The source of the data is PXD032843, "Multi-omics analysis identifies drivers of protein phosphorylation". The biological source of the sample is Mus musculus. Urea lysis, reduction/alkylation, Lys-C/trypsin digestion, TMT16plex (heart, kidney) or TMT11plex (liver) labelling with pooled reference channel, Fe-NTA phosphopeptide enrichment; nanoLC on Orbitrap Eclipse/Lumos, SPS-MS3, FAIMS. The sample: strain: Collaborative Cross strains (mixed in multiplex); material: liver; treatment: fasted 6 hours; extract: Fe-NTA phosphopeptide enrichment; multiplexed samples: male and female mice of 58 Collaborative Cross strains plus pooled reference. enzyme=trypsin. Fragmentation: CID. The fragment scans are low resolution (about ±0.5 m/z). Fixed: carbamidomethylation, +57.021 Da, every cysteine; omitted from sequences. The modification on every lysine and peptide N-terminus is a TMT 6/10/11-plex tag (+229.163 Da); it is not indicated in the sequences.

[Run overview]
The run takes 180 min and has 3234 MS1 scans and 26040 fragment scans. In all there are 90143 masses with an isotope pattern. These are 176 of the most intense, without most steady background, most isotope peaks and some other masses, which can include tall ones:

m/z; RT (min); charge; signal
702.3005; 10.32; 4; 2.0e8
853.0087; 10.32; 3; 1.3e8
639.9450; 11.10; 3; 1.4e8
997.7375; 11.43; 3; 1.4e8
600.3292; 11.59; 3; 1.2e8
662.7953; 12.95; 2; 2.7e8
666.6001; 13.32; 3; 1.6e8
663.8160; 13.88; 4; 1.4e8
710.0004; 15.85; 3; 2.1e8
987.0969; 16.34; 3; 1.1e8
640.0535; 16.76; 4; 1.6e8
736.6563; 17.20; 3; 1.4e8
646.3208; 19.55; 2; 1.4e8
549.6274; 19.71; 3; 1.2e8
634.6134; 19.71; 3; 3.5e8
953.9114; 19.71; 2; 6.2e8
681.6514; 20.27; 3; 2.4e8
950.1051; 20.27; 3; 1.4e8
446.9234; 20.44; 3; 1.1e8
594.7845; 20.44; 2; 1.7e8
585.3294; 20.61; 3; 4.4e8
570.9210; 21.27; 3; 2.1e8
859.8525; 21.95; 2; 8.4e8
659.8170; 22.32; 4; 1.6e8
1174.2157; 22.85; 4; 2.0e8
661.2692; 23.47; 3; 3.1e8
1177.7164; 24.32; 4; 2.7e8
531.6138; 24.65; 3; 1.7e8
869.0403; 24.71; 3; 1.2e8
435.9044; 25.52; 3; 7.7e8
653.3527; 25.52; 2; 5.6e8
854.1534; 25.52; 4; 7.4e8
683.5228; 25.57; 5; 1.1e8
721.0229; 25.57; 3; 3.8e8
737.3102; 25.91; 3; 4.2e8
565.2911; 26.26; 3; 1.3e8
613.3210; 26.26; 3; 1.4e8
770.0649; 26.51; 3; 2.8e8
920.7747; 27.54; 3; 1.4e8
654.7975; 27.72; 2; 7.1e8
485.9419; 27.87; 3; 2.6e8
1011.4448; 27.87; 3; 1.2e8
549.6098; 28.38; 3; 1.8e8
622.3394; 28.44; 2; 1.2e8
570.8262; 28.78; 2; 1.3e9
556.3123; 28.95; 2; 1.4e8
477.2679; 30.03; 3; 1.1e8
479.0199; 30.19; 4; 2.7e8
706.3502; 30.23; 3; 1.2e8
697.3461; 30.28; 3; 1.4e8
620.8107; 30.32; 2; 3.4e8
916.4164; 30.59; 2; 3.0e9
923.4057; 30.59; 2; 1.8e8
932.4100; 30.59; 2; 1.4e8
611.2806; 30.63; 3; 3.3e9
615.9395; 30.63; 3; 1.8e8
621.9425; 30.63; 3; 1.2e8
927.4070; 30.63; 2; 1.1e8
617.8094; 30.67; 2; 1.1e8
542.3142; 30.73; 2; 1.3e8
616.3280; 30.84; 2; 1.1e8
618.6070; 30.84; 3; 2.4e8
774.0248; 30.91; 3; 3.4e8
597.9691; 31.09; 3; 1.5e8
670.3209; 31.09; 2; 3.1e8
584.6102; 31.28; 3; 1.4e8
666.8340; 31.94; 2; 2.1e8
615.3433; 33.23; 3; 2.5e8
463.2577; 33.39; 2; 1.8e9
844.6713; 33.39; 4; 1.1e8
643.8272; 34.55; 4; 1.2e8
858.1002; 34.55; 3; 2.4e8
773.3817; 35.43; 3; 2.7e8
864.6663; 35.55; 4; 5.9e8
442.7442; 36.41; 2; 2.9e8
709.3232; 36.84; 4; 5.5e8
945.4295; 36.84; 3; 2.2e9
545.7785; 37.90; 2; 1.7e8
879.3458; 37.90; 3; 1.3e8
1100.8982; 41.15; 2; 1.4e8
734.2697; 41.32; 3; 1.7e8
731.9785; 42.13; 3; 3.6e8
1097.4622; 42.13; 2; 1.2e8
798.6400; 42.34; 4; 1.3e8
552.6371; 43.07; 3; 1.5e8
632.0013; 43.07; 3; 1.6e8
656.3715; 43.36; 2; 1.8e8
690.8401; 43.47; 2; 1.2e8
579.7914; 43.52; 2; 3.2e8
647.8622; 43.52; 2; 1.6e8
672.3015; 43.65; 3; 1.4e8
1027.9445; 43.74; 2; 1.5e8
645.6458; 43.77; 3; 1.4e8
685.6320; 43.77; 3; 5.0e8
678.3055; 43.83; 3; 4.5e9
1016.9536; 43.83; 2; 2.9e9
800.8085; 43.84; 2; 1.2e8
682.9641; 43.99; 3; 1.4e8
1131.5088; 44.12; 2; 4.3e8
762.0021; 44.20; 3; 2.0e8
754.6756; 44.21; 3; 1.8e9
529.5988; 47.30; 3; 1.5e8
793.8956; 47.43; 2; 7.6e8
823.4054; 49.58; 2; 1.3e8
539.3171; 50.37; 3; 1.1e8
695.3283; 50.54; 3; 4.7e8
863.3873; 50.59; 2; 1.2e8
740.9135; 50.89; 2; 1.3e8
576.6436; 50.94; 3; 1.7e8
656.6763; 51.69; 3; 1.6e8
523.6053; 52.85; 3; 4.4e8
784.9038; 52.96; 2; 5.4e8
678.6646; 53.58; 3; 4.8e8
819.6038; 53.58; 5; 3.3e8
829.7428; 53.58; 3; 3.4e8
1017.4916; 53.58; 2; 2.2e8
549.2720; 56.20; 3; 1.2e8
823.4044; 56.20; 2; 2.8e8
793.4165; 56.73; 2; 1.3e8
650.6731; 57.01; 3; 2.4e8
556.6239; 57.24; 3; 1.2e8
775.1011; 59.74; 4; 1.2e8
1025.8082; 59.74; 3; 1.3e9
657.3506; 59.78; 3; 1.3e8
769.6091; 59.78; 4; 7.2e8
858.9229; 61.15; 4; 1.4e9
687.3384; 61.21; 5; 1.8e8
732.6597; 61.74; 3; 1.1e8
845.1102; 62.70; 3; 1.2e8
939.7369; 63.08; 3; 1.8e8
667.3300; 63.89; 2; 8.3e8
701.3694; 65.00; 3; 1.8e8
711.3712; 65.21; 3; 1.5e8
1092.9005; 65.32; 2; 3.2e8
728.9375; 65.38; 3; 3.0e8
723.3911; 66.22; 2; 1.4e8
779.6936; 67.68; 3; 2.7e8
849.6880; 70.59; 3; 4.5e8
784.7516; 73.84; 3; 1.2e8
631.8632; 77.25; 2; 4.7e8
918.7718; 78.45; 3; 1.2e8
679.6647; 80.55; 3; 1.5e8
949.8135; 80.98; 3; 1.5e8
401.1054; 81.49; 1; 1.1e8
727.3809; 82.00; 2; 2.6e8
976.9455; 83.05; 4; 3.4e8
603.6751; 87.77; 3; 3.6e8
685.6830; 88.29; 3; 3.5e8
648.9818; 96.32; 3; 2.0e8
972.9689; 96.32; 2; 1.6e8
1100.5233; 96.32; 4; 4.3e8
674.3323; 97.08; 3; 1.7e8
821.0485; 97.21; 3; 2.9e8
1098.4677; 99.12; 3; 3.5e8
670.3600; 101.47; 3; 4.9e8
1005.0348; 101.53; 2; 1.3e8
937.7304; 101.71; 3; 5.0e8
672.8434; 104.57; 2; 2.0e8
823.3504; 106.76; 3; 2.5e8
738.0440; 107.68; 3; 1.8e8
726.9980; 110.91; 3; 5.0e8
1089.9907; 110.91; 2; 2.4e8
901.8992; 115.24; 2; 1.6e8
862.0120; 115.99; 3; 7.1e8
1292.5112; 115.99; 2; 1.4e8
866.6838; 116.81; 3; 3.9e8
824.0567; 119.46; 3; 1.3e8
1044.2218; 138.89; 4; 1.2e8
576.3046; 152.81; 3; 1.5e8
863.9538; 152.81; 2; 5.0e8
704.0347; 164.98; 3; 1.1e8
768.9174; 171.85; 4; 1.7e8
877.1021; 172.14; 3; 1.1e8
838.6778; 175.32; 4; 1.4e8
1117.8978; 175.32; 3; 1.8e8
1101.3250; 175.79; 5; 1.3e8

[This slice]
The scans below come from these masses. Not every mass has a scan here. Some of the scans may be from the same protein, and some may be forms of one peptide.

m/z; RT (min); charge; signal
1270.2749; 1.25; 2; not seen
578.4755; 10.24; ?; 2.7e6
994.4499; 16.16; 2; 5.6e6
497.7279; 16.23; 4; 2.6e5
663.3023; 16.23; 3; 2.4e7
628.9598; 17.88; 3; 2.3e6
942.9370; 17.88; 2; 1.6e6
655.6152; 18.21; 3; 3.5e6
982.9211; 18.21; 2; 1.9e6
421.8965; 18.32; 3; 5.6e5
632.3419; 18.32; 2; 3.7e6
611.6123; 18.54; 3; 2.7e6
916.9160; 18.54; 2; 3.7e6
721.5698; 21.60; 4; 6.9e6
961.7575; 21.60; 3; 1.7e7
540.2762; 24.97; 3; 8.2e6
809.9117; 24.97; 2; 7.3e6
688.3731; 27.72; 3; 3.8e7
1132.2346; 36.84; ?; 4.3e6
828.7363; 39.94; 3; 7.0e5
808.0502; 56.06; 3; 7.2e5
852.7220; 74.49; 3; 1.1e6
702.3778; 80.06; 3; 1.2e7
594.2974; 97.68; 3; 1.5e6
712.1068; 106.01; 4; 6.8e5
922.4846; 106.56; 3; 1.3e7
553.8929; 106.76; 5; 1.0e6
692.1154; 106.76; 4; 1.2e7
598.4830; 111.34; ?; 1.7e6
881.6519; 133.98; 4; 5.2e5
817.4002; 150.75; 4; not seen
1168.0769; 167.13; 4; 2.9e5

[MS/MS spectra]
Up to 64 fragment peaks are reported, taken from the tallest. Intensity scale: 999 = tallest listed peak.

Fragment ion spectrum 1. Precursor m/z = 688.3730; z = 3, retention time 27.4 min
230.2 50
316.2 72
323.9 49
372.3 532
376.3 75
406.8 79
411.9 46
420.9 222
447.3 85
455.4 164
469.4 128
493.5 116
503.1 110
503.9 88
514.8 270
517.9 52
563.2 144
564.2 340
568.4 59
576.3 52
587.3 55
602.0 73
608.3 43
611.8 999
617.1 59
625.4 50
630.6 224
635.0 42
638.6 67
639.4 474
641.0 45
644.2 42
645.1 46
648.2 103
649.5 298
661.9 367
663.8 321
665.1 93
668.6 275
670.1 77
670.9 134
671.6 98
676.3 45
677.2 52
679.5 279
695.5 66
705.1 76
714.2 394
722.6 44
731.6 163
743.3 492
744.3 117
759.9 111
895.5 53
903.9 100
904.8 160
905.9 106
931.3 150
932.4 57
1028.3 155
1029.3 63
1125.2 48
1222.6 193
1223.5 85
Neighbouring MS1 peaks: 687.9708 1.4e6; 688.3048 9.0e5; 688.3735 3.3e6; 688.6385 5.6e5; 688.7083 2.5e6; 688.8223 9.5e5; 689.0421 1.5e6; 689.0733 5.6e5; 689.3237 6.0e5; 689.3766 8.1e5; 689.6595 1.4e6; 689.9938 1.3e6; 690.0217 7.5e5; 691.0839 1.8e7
Sequence: SKS(ph)PPPPEEEAK [70%] or S(ph)KSPPPPEEEAK [30%]
Positional isomers that this scan does not fully resolve.
Peak annotations, taking the likeliest candidate:
y1 +K 376.3
y2 +A 447.3
y3 +E 576.3
y4 +E 705.1
y6 +PE 931.3
y7 +P 1028.3
y7 2+ 514.8
y8 2+ +P 563.2
y9 +P 1222.6
y9 2+ 611.8
b3-H3PO4 743.3
b3-H3PO4 2+ 372.3
b5-H3PO4 2+ 469.4
b6-H3PO4 2+ 517.9
b8-H3PO4 2+ 630.6
b8-H2O 2+ 670.9
b10-H3PO4 2+ 759.9
b4-H3PO4 2+ or b3 2+ 420.9
y6 13C 932.4
y7 13C 1029.3
y9 13C 1223.5

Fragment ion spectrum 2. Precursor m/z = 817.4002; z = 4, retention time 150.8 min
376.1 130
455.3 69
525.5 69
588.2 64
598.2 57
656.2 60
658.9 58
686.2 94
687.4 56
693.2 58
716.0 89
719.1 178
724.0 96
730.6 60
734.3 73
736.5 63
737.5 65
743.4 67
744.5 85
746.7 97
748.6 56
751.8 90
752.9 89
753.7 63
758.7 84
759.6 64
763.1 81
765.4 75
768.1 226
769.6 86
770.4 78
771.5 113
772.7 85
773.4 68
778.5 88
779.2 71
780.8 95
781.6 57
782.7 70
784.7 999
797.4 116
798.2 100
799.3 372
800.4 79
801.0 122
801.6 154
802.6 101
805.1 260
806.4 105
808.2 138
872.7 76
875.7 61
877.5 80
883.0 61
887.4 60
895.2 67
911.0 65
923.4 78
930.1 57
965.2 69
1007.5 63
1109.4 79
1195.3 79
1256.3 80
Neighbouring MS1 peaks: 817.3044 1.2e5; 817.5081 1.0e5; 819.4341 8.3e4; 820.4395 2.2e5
Sequence: unassigned

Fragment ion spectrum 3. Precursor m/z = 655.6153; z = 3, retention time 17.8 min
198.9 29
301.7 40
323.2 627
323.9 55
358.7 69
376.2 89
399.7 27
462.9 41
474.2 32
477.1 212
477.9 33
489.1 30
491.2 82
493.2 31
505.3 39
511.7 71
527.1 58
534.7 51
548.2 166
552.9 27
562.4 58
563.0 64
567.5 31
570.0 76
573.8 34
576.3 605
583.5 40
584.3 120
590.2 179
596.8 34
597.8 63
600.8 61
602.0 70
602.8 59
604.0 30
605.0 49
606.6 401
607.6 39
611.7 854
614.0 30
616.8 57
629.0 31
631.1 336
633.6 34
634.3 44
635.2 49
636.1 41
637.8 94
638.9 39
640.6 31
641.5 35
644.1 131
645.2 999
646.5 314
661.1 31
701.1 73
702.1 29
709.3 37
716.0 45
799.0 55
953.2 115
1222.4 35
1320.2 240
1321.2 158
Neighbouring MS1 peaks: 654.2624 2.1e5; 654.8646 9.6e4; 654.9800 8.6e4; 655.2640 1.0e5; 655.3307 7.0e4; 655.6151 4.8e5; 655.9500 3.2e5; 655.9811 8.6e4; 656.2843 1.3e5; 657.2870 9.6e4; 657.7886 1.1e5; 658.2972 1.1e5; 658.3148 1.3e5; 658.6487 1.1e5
Sequence: SGDET(ph)PGS(ph)EAPGDK [70%] or S(ph)GDETPGS(ph)EAPGDK [30%]
Positional isomers that this scan does not fully resolve.
Peak annotations, taking the likeliest candidate:
y1 +K 376.2
y2 +D 491.2
y3 +G 548.2
y4 +P 645.2
y4 2+ 323.2
y5 2+ +A 358.7
b3 +SGD 489.1
b5 +ET(ph) 799.0
b7 +PG 953.2
b7 2+ 477.1
b10 +S(ph)EA 1320.2
b11 2+ +P 709.3
y2-NH3 474.2
y9-H3PO4 2+ 534.7
b8-H3PO4 2+ 511.7
b9-H3PO4 2+ 576.3
b10-H3PO4 1222.4
b10-H3PO4 2+ 611.7
a4 590.2
b10 13C 1321.2

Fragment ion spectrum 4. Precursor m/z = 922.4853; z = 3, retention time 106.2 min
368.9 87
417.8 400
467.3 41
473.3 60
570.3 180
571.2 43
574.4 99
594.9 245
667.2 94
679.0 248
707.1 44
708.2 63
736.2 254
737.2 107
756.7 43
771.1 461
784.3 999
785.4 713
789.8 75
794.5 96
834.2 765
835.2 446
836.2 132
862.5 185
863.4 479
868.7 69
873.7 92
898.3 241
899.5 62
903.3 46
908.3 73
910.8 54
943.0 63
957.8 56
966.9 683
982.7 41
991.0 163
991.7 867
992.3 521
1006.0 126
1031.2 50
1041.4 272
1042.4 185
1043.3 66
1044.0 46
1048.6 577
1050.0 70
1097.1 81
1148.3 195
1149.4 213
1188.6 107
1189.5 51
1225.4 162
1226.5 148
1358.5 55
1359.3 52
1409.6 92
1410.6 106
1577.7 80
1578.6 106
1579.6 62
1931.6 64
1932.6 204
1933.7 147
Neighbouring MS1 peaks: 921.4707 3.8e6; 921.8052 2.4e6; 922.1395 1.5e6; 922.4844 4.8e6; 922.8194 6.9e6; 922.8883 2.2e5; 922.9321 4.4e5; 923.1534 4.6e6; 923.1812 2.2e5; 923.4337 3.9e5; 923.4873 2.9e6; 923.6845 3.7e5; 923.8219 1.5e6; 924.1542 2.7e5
Sequence: VSSAPIPCPSPSPAPSAVPS(ph)PPK [99%]
Peak annotations:
y2 +PK 473.3
y3 +P 570.3
y5 +PS(ph) 834.2
y5 2+ 417.8
y6 2+ +V 467.3
y9 +PSA 1188.6
y9 2+ 594.9
y11 2+ +PA 679.0
y13 2+ +PS 771.1
y15 2+ +PS 862.5
y17 2+ +PC 991.7
b4 574.4
b6 +PI 784.3
b8 +PC 1041.4
b10 +PS 1225.4
b12 +PS 1409.6
b14 +PA 1577.7
b14 2+ 789.8
b18 2+ 966.9
y5-H3PO4 736.2
b19-H2O 2+ 1006.0
b20-H3PO4 2+ 1050.0
y5-H3PO4 2+ or y4 2+ 368.9
y3 13C 571.2
y5 13C 835.2
b8 13C 1042.4
y9 13C 1189.5
b10 13C 1226.5

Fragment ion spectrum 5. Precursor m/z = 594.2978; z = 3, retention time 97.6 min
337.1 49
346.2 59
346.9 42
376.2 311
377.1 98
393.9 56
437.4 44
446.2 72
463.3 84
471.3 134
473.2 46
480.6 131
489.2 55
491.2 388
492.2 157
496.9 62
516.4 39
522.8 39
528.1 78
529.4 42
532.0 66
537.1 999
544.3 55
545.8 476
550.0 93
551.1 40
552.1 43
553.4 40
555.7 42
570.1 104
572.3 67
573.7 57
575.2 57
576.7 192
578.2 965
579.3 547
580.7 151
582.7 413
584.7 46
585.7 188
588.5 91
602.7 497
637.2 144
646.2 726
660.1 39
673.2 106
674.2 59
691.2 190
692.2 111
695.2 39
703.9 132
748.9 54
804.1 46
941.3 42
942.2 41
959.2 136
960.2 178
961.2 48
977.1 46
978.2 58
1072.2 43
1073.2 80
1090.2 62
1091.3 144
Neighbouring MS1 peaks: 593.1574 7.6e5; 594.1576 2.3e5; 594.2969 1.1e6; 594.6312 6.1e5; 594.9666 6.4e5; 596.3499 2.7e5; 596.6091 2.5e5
Sequence: SSFDGS(ph)SLLSDK [45%] or SS(ph)FDGSSLLSDK [25%] or SSFDGSS(ph)LLSDK [15%] or S(ph)SFDGSSLLSDK [10%]
Positional isomers that this scan does not fully resolve.
Peak annotations, taking the likeliest candidate:
y1 +K 376.2
y2 +D 491.2
y3 +S 578.2
y4 +L 691.2
b7 2+ 489.2
b8 2+ +L 545.8
b9 2+ +L 602.7
b10 2+ +S 646.2
y2-H2O 473.2
y4-H2O 673.2
b9-H3PO4 2+ 553.4
prec-H2O 3+ 588.5
y1 13C 377.1
y2 13C 492.2
y4-H2O 13C 674.2
y4 13C 692.2

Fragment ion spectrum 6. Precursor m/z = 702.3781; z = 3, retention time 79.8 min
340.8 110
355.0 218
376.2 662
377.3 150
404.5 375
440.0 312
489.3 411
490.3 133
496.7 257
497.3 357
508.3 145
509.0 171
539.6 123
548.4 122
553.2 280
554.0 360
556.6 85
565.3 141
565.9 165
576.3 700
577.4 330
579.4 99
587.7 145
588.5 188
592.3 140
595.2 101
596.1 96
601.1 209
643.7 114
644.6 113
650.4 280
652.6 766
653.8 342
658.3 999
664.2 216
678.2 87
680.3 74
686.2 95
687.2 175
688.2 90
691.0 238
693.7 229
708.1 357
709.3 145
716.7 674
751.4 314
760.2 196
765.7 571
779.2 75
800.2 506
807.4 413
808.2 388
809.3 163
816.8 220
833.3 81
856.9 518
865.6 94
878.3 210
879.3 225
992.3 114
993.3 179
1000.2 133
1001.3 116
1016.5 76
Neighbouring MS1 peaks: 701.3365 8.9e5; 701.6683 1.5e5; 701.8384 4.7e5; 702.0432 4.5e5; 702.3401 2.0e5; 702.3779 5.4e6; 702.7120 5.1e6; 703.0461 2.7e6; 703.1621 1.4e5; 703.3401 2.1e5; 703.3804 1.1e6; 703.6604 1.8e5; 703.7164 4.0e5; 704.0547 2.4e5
Sequence: HGGGGIVANLS(ph)EQSLK [99%]
Peak annotations:
y1 +K 376.2
y2 +L 489.3
y3 +S 576.3
y5 +EQ 833.3
b5 595.2
b7 +IV 807.4
b8 2+ +A 440.0
b9 2+ +N 496.7
b10 2+ +L 553.2
b13 2+ +S(ph)EQ 765.7
b15 2+ +SL 865.6
y8-H3PO4 2+ 565.3
b11-H3PO4 2+ 587.7
b12-H3PO4 2+ 652.6
a6 680.3
y1 13C 377.3
y2 13C 490.3
y3 13C 577.4

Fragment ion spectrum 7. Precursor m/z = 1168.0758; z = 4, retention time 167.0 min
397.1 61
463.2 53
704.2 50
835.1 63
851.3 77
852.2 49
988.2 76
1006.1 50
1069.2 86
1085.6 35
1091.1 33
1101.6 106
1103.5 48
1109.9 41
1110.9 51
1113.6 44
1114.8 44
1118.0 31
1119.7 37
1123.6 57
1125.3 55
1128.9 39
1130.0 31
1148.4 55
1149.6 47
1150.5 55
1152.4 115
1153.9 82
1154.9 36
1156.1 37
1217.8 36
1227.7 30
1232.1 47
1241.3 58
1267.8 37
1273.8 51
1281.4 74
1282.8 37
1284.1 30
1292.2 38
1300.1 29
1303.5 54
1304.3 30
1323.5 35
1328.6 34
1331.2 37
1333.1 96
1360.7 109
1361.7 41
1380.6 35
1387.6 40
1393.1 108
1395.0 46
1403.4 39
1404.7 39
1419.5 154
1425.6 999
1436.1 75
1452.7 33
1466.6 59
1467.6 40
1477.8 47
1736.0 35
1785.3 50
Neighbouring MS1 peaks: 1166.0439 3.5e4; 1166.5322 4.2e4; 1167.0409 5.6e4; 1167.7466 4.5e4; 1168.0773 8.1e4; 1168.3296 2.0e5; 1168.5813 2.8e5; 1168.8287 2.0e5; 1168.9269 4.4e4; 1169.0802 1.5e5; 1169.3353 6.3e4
Sequence: S(ph)PPPPEEEAKDEEEDQTLVNLDTYTSDLHFQISK [95%]
Peak annotations:
y2 +SK 463.2
y5 +FQI 851.3
y7 +LH 1101.6
y9 +SD 1303.5
y10 +T 1404.7
y15 2+ 1006.1
y20 2+ 1284.1
y23 2+ +EEE 1477.8
y31 3+ 1360.7
y32 3+ +P 1393.1
b1 +S(ph) 397.1
b27-H3PO4 2+ 1736.0
y18-H2O 2+ or y18-NH3 2+ 1153.9
y33-NH3 3+ or y33-H2O 3+ 1419.5
y5 13C 852.2

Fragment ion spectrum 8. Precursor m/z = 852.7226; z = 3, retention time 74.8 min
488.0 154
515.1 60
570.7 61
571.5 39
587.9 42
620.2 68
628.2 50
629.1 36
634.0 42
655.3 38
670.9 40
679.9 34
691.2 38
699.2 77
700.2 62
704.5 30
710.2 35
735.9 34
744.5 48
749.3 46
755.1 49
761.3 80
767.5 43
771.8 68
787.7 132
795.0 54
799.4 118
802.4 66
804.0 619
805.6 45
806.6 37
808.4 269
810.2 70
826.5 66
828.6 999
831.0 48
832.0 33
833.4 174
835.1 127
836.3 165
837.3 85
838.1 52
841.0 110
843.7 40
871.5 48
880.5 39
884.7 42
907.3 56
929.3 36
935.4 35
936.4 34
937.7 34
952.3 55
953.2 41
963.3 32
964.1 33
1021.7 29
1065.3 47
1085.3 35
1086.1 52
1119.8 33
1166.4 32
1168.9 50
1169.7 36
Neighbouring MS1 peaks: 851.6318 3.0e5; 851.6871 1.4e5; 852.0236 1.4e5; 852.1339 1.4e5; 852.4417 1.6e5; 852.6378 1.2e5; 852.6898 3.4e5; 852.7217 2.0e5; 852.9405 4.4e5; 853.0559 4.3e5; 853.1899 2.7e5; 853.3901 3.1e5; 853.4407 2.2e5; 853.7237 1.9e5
Sequence: DSATSSS(ph)DTETTEVHALWGPR [50%] or DSATSS(ph)SDTETTEVHALWGPR [15%] or DSATSSSDT(ph)ETTEVHALWGPR [5%] or DSATS(ph)SSDTETTEVHALWGPR [5%]
Positional isomers that this scan does not fully resolve.
Peak annotations, taking the likeliest candidate:
y4 515.1
y5 +L 628.2
y6 +A 699.2
y7 +H 836.3
y8 +V 935.4
b5 691.2
y15-H3PO4 2+ 841.0
b18-H3PO4 2+ 1065.3
y7 13C 837.3

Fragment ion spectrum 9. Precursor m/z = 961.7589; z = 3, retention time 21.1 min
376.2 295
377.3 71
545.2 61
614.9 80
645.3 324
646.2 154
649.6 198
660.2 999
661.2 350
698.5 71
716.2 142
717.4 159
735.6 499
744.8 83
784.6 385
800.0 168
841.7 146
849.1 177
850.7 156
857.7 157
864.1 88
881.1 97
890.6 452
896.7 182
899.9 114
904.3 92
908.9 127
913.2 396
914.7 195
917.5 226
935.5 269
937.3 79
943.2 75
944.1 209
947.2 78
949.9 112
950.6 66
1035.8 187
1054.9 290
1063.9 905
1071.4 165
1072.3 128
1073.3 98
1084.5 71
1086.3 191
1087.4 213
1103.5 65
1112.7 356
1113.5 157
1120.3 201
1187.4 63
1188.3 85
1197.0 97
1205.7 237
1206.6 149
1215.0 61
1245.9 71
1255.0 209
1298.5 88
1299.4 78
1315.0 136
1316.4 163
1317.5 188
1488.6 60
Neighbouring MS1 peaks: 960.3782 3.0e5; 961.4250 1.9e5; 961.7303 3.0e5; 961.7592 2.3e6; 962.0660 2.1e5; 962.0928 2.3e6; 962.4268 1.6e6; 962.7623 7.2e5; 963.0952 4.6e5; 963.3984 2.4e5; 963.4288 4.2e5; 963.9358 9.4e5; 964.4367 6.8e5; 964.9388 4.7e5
Sequence: GEEDGPEERS(ph)GDETPGSEAPGDK [98%]
Peak annotations:
y1 +K 376.2
y4 +PGD 645.3
y9 1086.3
y10 +T 1187.4
y11 +E 1316.4
y13 +GD 1488.6
y13 2+ 744.8
y19 2+ 1112.7
b3 +GEE 545.2
b4 +D 660.2
b5 +G 717.4
b7 +PE 943.2
b9 2+ +ER 614.9
b12 2+ +S(ph)GD 784.6
b13 2+ +E 849.1
b19 2+ 1120.3
b21 2+ +PG 1197.0
b22 2+ +D 1255.0
y15-H3PO4 2+ 857.7
y19-H3PO4 2+ 1063.9
y19-H2O 2+ 1103.5
b13-H3PO4 2+ 800.0
b14-H3PO4 2+ 850.7
b22-H3PO4 2+ 1205.7
y5 or y12 2+ 716.2
b14-H2O 2+ or b14-NH3 2+ 890.6
y17 2+ or b18-H3PO4 2+ 1035.8
y1 13C 377.3
y4 13C 646.2
b4 13C 661.2

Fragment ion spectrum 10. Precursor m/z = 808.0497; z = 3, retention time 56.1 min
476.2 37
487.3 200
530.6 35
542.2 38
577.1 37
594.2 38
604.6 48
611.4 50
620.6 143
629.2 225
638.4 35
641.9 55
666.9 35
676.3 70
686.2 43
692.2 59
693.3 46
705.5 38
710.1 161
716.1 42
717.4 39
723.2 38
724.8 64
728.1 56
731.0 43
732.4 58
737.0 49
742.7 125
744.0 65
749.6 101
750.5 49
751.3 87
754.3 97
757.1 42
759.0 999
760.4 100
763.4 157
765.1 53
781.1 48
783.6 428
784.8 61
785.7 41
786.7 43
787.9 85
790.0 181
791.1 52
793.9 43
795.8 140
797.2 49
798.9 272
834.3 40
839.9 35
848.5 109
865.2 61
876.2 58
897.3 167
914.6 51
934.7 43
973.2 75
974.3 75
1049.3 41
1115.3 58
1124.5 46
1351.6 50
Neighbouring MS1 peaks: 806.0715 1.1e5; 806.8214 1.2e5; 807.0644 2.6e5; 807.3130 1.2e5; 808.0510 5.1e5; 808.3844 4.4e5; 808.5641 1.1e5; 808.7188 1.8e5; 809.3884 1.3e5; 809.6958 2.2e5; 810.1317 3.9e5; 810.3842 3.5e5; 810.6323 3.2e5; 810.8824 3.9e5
Sequence: AQLSPPSDQES(ph)PPSSETSIR [85%]
Peak annotations:
y4 476.2
y9 2+ 487.3
y16 2+ 897.3
b4 629.2
b10 2+ 641.9
b19 2+ 1124.5
y14-H3PO4 2+ 751.3
y16-H3PO4 2+ 848.5
b4-H2O 611.4
b11-H3PO4 1351.6
b11-H3PO4 2+ 676.3

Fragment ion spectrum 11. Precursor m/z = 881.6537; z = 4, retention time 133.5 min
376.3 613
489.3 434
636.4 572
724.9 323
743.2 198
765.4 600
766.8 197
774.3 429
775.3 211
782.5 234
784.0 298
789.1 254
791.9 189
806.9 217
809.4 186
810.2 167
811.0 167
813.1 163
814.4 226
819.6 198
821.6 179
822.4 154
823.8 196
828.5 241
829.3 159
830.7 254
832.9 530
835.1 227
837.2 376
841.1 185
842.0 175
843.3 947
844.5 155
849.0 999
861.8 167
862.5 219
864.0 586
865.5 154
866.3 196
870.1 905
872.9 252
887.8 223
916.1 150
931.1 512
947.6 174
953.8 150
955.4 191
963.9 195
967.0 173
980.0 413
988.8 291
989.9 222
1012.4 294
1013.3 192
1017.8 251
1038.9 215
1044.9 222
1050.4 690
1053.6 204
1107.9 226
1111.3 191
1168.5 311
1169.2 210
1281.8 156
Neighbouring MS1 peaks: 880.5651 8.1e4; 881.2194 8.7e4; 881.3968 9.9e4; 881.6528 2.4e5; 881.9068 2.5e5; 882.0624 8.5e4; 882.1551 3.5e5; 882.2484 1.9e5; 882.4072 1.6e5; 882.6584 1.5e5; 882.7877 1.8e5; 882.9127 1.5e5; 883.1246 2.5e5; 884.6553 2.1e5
Sequence: NLTANDPSQDYVAS(ph)DCEEDPEVEFLK [75%] or NLTANDPS(ph)QDYVASDCEEDPEVEFLK [10%]
Positional isomers that this scan does not fully resolve.
Peak annotations, taking the likeliest candidate:
y1 +K 376.3
y2 +L 489.3
y3 +F 636.4
y4 +E 765.4
y12 2+ 870.1
y13 2+ +S(ph) 953.8
y14 2+ +A 988.8
y15 2+ +V 1038.9
b5 743.2
b7 +DP 955.4
b14-H3PO4 2+ 844.5
b21-H3PO4 2+ 1281.8
b19-H3PO4 2+ or y17-H2O 2+ 1168.5

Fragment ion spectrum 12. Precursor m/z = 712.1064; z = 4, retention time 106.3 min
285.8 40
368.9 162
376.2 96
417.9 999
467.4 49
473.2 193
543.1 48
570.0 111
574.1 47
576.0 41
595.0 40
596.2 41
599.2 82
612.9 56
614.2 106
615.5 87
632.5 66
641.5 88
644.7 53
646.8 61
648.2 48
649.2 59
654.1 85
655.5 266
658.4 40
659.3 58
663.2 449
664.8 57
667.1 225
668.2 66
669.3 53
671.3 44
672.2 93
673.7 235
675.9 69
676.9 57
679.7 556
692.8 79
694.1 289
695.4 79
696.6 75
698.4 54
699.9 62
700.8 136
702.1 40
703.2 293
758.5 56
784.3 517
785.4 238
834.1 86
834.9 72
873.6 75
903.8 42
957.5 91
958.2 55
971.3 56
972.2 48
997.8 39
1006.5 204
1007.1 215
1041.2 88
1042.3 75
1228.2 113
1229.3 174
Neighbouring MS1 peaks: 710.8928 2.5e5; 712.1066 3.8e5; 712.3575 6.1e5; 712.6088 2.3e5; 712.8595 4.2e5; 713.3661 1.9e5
Compared with scan 4, the neutral mass is about 79.96 Da heavier. The peaks in common include scan 4's b4, b6, b8, y2, y5 and y5 2+. Moved by the same mass, divided by the ion's charge: scan 4's b18 2+ to 1006.5.
Sequence: VSSAPIPCPS(ph)PSPAPSAVPS(ph)PPK [50%] or VSSAPIPCPSPS(ph)PAPSAVPS(ph)PPK [45%]
Positional isomers that this scan does not fully resolve.
Peak annotations, taking the likeliest candidate:
y1 +K 376.2
y2 +P 473.2
y5 +PS(ph)P 834.1
y5 2+ 417.9
b4 574.1
b5 +P 671.3
b6 +I 784.3
b8 +PC 1041.2
b18 2+ 1006.5
y5-H3PO4 2+ or y4 2+ 368.9
b6 13C 785.4

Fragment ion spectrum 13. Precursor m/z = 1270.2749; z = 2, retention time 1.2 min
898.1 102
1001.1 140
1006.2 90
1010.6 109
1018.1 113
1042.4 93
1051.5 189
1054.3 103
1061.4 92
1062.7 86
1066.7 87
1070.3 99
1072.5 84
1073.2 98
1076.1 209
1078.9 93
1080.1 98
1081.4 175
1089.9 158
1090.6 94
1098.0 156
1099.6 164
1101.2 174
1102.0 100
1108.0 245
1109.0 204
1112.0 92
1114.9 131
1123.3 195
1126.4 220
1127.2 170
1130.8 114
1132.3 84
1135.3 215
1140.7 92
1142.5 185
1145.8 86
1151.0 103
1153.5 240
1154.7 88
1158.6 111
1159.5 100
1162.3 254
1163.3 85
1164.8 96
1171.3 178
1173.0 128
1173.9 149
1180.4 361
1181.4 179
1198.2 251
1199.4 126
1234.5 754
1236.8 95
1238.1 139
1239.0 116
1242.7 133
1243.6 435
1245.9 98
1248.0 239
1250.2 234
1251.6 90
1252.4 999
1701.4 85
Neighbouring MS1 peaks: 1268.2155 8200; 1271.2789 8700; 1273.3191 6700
Sequence: no confident match

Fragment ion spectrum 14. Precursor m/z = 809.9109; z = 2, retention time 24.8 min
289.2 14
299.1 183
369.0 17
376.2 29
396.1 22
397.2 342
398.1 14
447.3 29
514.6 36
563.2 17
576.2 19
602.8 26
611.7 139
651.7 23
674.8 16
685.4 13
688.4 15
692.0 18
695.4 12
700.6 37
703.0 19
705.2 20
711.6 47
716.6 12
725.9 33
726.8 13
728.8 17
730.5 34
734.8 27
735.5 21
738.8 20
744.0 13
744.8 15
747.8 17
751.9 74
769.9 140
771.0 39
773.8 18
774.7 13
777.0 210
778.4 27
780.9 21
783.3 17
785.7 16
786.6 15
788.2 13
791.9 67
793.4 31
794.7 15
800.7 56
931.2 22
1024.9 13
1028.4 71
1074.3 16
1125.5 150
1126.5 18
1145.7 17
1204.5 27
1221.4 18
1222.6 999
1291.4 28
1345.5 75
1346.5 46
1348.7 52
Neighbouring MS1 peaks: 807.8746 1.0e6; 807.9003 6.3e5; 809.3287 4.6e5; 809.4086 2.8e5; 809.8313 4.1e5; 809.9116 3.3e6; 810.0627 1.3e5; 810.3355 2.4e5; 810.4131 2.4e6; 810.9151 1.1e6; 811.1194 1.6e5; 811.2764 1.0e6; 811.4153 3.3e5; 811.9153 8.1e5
Sequence: S(ph)PPPPEEEAK [99%]
Peak annotations:
y1 +K 376.2
y2 +A 447.3
y7 1028.4
y8 +P 1125.5
y9 +P 1222.6
y9 2+ 611.7
b1 +S(ph) 397.2
y9-H2O 1204.5
y9-H2O 2+ 602.8
b2-H3PO4 396.1
b1 13C 398.1
y8 13C 1126.5

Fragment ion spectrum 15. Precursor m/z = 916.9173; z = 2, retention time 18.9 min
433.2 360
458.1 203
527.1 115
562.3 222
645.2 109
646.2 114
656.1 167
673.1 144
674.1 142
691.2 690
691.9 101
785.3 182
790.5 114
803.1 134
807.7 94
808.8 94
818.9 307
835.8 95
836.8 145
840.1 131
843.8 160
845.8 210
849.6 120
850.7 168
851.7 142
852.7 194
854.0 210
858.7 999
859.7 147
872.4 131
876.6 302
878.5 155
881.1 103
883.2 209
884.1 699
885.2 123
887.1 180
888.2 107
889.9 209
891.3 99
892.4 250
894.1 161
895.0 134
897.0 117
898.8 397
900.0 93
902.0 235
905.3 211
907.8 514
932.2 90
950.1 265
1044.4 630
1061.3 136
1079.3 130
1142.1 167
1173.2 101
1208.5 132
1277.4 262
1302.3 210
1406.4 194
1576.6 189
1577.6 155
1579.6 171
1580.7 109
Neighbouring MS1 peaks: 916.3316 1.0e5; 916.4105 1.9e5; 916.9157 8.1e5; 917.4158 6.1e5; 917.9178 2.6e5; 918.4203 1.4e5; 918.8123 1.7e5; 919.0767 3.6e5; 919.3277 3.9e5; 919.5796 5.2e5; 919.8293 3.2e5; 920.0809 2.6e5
Sequence: VES(ph)EESGDEEGK [95%]
Peak annotations:
y2 +GK 433.2
y3 +E 562.3
y4 +E 691.2
y7 +SGD 950.1
y8 +E 1079.3
y9 +E 1208.5
b2 +VE 458.1
b5 +S(ph)EE 883.2
b8 +SGD 1142.1
y4-H2O 673.1
y7-H2O 932.2
y8-H2O 1061.3
y10-H3PO4 1277.4
y11-H3PO4 1406.4
b3-H3PO4 527.1
b4-H3PO4 656.1
b5-H3PO4 785.3
b8-H3PO4 1044.4
b10-H3PO4 1302.3
prec-H2O 2+ 907.8

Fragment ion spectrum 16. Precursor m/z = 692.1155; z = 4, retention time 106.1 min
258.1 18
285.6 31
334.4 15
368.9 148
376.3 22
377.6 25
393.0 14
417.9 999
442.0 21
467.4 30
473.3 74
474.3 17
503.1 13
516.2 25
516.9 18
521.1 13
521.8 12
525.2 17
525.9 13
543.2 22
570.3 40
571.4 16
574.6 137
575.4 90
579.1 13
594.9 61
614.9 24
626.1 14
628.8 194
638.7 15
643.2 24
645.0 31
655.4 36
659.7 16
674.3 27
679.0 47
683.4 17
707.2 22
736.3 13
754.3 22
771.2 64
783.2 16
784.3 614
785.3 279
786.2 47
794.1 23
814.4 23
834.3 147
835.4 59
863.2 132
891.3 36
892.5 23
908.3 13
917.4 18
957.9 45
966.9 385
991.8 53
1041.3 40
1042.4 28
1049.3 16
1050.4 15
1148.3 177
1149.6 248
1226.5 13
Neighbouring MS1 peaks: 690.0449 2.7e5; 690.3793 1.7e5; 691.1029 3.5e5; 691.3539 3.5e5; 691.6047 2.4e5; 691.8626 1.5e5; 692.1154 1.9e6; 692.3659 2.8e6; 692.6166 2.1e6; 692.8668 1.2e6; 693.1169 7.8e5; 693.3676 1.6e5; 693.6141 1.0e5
The same neutral mass as scan 4, in a different charge state and at about the same time. Recurring here: scan 4's b8, b18 2+, y2, y3, y5, y5 2+, y9 2+ and y11 2+.
Sequence: VSSAPIPCPSPSPAPSAVPS(ph)PPK [99%]
Peak annotations:
y1 +K 376.3
y2 +P 473.3
y3 +P 570.3
y3 2+ 285.6
y5 +PS(ph) 834.3
y5 2+ 417.9
y9 2+ 594.9
y11 2+ +PA 679.0
b6 784.3
b8 +PC 1041.3
b18 2+ 966.9
y5-H3PO4 736.3
y5-H3PO4 2+ or y4 2+ 368.9
y15 2+ or b7-H2O 863.2
y2 13C 474.3
y3 13C 571.4
b6 13C 785.3
b8 13C 1042.4

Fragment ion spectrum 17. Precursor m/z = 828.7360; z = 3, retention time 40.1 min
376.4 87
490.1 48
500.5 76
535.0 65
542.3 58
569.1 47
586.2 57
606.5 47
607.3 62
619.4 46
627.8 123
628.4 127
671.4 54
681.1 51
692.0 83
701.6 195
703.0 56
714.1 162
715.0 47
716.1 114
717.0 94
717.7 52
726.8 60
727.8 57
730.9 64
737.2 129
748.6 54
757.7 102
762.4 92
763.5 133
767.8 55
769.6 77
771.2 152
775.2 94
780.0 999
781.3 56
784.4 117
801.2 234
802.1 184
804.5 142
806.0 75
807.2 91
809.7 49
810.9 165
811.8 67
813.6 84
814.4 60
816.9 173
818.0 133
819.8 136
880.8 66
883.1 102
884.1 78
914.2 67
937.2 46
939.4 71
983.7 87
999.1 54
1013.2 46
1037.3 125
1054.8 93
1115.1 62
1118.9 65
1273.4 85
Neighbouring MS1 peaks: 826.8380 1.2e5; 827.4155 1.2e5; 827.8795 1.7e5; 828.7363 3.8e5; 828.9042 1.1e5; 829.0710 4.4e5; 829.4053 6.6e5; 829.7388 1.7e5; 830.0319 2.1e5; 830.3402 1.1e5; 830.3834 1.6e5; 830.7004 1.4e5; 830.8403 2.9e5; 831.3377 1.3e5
Sequence: SPTAQSPTSSVEAES(ph)PDQK [85%]
Peak annotations:
y4 716.1
y5 +S(ph) 883.1
b4 586.2
b5 +Q 714.1
b8 +SPT 999.1
b12 2+ 701.6
b13 2+ +A 737.2
b18 2+ 1054.8
y6-H3PO4 914.2
y9-H3PO4 2+ 607.3
b11-H2O 2+ 627.8
b12-H2O 2+ 692.0
b6 or b14 2+ 801.2
b5 13C 715.0

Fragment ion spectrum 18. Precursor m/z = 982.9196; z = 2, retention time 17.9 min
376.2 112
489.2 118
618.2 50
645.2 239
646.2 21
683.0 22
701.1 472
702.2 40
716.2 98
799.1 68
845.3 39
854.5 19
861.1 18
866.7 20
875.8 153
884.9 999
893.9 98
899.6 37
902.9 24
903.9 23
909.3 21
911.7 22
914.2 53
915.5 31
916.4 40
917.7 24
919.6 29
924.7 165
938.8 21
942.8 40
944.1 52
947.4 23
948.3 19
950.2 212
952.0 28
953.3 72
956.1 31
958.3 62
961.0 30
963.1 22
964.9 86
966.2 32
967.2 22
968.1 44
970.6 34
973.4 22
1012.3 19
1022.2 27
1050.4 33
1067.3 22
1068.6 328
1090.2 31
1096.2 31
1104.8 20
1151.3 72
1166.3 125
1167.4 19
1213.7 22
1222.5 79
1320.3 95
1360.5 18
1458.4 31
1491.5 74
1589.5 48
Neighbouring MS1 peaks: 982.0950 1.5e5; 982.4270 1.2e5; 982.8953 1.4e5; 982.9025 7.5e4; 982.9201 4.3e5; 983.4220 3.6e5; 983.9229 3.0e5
Sequence: SGDET(ph)PGS(ph)EAPGDK [99%]
Peak annotations:
y1 +K 376.2
y4 +PGD 645.2
y5 +A 716.2
y6 +E 845.3
y9 +PGS(ph) 1166.3
b3 +SGD 489.2
b4 +E 618.2
b5 +T(ph) 799.1
b7 +PG 953.3
b10 +S(ph)EA 1320.3
b13 +PGD 1589.5
y7-H3PO4 914.2
y9-H3PO4 1068.6
y11-H2O 1458.4
b5-H3PO4 701.1
b8-H3PO4 1022.2
b9-H3PO4 1151.3
b10-H3PO4 1222.5
b13-H3PO4 1491.5
y4 13C 646.2
b5-H3PO4 13C 702.2
y9 13C 1167.4

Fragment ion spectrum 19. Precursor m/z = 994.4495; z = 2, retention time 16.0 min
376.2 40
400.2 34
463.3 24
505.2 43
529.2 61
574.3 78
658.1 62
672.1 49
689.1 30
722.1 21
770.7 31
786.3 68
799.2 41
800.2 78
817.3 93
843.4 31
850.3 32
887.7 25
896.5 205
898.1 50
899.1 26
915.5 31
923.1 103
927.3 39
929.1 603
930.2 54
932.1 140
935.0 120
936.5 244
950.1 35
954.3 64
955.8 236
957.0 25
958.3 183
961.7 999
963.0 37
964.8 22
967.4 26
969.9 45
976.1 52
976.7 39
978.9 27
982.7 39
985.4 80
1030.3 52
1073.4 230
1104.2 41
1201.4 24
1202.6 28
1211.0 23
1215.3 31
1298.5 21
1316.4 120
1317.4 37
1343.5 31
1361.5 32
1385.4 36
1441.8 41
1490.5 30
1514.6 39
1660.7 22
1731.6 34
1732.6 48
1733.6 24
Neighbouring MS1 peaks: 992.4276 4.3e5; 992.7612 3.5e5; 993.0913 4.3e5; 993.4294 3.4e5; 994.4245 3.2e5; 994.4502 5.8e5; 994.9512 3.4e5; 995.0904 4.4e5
Sequence: AVEEQGDDQDS(ph)EK [99%]
Peak annotations:
y1 +K 376.2
y2 +E 505.2
y3 +S(ph) 672.1
y6 +DQD 1030.3
b2 +AV 400.2
b3 +E 529.2
b4 +E 658.1
b5 +Q 786.3
b6 +G 843.4
b7 +D 958.3
b8 +D 1073.4
b9 +Q 1201.4
b10 +D 1316.4
y3-H3PO4 574.3
y4-H3PO4 689.1
y5-H3PO4 817.3
y6-H3PO4 932.1
y8-H3PO4 1104.2
y10-H3PO4 1361.5
y11-H3PO4 1490.5
b10-H2O 1298.5
b11-H3PO4 1385.4
b12-H3PO4 1514.6
prec-H2O 2+ 985.4
b10 13C 1317.4

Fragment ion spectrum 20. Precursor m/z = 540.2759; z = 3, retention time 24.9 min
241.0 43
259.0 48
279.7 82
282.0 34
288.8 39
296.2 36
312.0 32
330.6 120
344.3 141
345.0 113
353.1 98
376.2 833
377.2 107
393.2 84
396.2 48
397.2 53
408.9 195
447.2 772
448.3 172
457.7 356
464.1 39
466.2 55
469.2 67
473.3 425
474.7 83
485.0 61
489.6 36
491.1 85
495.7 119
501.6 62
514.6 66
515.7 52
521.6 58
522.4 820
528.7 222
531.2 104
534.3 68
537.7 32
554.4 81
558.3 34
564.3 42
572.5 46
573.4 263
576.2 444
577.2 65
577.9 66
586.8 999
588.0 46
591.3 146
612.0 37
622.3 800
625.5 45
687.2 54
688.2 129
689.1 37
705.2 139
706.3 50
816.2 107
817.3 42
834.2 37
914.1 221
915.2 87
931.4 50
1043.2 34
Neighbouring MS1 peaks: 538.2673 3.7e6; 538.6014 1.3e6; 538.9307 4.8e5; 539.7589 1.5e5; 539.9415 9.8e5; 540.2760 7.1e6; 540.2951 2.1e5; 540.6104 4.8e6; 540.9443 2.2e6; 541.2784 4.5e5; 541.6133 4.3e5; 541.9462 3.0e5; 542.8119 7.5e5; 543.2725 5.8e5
Same neutral mass as scan 14, at another charge and at about the same time. Recurring here: that scan's b1, y1 and y2.
Sequence: S(ph)PPPPEEEAK [99%]
Peak annotations:
y1 +K 376.2
y2 +A 447.2
y3 +E 576.2
y4 +E 705.2
y4 2+ 353.1
y5 +E 834.2
y6 +P 931.4
y7 2+ +P 514.6
b1 +S(ph) 397.2
b3 +PP 591.3
b4 +P 688.2
b5 2+ +P 393.2
b6 2+ +E 457.7
b7 +E 1043.2
b7 2+ 522.4
b8 2+ +E 586.8
b9 2+ +A 622.3
y3-H2O 558.3
y8-H2O 2+ 554.4
b2-H3PO4 396.2
b5-H3PO4 2+ 344.3
b7-H3PO4 2+ 473.3
b8-H3PO4 2+ 537.7
b9-H3PO4 2+ 573.4
b6-H3PO4 2+ or y5-H2O 2+ 408.9
b6-H3PO4 or y5-H2O 816.2
y1 13C 377.2
y2 13C 448.3
y3 13C 577.2
b4 13C 689.1
y4 13C 706.3

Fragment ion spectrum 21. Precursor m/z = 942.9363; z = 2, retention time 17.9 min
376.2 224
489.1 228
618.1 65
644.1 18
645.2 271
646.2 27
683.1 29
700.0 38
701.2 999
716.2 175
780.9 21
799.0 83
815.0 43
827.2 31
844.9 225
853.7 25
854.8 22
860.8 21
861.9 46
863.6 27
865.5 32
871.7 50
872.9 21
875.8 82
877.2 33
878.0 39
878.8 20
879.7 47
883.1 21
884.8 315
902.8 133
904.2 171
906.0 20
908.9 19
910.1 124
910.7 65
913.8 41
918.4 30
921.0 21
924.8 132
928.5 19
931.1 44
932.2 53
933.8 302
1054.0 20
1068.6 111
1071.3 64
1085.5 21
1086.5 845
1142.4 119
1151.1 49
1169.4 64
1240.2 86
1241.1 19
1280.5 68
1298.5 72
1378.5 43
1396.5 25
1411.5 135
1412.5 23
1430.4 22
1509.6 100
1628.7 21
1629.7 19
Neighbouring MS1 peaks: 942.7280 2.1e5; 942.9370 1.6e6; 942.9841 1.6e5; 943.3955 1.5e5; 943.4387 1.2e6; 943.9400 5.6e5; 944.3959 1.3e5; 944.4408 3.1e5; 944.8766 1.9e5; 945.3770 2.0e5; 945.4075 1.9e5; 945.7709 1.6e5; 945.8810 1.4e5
Against scan 18, this peptide measures about 79.97 Da lighter. The peaks in common include scan 18's b3, b4, b5, y1, y4 and y5. Shifted by that mass: that scan's b10 to 1240.2, b13 to 1509.6, y9 to 1086.5.
Sequence: SGDET(ph)PGSEAPGDK [99%]
Peak annotations:
y1 +K 376.2
y4 +PGD 645.2
y5 +A 716.2
y9 1086.5
y11 +ET(ph) 1396.5
b3 +SGD 489.1
b4 +E 618.1
b5 +T(ph) 799.0
b10 1240.2
b13 +PGD 1509.6
y6-H2O 827.2
y11-H3PO4 1298.5
y11-H2O 1378.5
b5-H3PO4 701.2
b9-H3PO4 1071.3
b10-H3PO4 1142.4
b13-H3PO4 1411.5
prec-H2O 2+ 933.8
y4 13C 646.2
b10 13C 1241.1
b13-H3PO4 13C 1412.5

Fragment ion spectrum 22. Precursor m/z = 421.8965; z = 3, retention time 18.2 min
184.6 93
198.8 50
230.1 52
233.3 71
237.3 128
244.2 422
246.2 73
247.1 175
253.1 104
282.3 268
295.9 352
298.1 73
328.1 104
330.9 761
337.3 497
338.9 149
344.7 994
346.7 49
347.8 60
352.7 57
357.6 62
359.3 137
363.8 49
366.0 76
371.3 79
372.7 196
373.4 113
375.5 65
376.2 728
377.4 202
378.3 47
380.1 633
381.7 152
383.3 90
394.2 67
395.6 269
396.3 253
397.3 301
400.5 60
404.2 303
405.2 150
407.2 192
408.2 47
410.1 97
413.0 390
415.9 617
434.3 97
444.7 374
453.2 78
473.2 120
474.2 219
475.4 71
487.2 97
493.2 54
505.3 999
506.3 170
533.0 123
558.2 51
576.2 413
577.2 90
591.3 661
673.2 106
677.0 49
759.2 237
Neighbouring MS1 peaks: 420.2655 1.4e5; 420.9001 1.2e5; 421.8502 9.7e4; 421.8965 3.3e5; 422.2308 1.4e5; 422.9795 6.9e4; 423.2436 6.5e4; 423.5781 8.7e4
Sequence: S(ph)PPPAEK [99%]
Peak annotations:
y1 +K 376.2
y2 +E 505.3
y3 +A 576.2
y4 +P 673.2
y4 2+ 337.3
y6 2+ +PP 434.3
b1 +S(ph) 397.3
b3 +PP 591.3
b4 2+ +P 344.7
b5 +A 759.2
b5 2+ 380.1
b6 2+ +E 444.7
y1-NH3 359.3
y2-H2O 487.2
y3-H2O 558.2
b3-H3PO4 493.2
b4-H3PO4 2+ 295.9
b5-H2O 2+ 371.3
prec-H2O 3+ 415.9
y1 13C 377.4
y2 13C 506.3
y3 13C 577.2

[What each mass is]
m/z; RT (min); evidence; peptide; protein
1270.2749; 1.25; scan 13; unlabelled; -
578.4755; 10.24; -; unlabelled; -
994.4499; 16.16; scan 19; AVEEQGDDQDS(ph)EK; Hnrnpul2
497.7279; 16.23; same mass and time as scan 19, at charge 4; AVEEQGDDQDS(ph)EK; Hnrnpul2
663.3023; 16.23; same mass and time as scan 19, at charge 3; AVEEQGDDQDS(ph)EK; Hnrnpul2
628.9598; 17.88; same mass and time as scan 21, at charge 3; SGDET(ph)PGSEAPGDK; Hnrnpul2
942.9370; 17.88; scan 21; SGDET(ph)PGSEAPGDK; Hnrnpul2
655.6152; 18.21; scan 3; SGDET(ph)PGS(ph)EAPGDK (site uncertain); Hnrnpul2
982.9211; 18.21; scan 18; SGDET(ph)PGS(ph)EAPGDK; Hnrnpul2
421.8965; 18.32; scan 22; S(ph)PPPAEK; Bag3 (or a close relative)
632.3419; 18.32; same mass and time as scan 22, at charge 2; S(ph)PPPAEK; Bag3 (or a close relative)
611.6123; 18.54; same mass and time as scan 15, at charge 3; VES(ph)EESGDEEGK; Ppp1r7
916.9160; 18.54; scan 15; VES(ph)EESGDEEGK; Ppp1r7
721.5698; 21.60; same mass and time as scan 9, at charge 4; GEEDGPEERS(ph)GDETPGSEAPGDK; Hnrnpul2
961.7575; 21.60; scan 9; GEEDGPEERS(ph)GDETPGSEAPGDK; Hnrnpul2
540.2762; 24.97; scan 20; S(ph)PPPPEEEAK; Hnrnpul2
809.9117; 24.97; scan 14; S(ph)PPPPEEEAK; Hnrnpul2
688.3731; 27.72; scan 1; SKS(ph)PPPPEEEAK (site uncertain); Hnrnpul2
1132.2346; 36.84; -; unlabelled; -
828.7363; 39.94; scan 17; SPTAQSPTSSVEAES(ph)PDQK; Gramd2b
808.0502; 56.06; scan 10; AQLSPPSDQES(ph)PPSSETSIR; Clcn2
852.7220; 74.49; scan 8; DSATSSS(ph)DTETTEVHALWGPR (uncertain); Clcn2, if the peptide is right
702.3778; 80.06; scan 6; HGGGGIVANLS(ph)EQSLK; Ppp1r7
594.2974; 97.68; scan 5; SSFDGS(ph)SLLSDK (site uncertain); Gramd2b
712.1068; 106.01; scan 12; VSSAPIPCPS(ph)PSPAPSAVPS(ph)PPK (site uncertain); Bag3
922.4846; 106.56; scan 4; VSSAPIPCPSPSPAPSAVPS(ph)PPK; Bag3
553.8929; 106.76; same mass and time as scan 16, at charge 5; VSSAPIPCPSPSPAPSAVPS(ph)PPK; Bag3
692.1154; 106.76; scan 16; VSSAPIPCPSPSPAPSAVPS(ph)PPK; Bag3
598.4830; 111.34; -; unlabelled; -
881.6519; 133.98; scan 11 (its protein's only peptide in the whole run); NLTANDPSQDYVAS(ph)DCEEDPEVEFLK (site uncertain); Cir1 (rests on one peptide)
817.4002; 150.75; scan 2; unlabelled; -
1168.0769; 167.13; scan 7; S(ph)PPPPEEEAKDEEEDQTLVNLDTYTSDLHFQISK; Hnrnpul2

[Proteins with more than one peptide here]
- Scans 1, 3, 7, 9, 14, 18, 19, 20 and 21: 6 peptides of Heterogeneous nuclear ribonucleoprotein U-like protein 2 (Hnrnpul2, Q00PI9). These scans cover residues 150-185 and 224-259 of its 745 residues.
- Scans 4, 12, 16 and 22: 2 peptides of BAG family molecular chaperone regulator 3 (Bag3, Q9JLV1). These scans cover residues 360-366 and 371-393 of its 577 residues. 1 of the peptides could also come from a close relative.
- Scans 5 and 17: 2 peptides of GRAM domain-containing protein 2B (Gramd2b, Q6PEM6). These scans cover residues 57-75 and 84-95 of its 445 residues.
- Scans 6 and 15: 2 peptides of Protein phosphatase 1 regulatory subunit 7 (Ppp1r7, Q3UM45). These scans cover residues 22-33 and 35-50 of its 361 residues.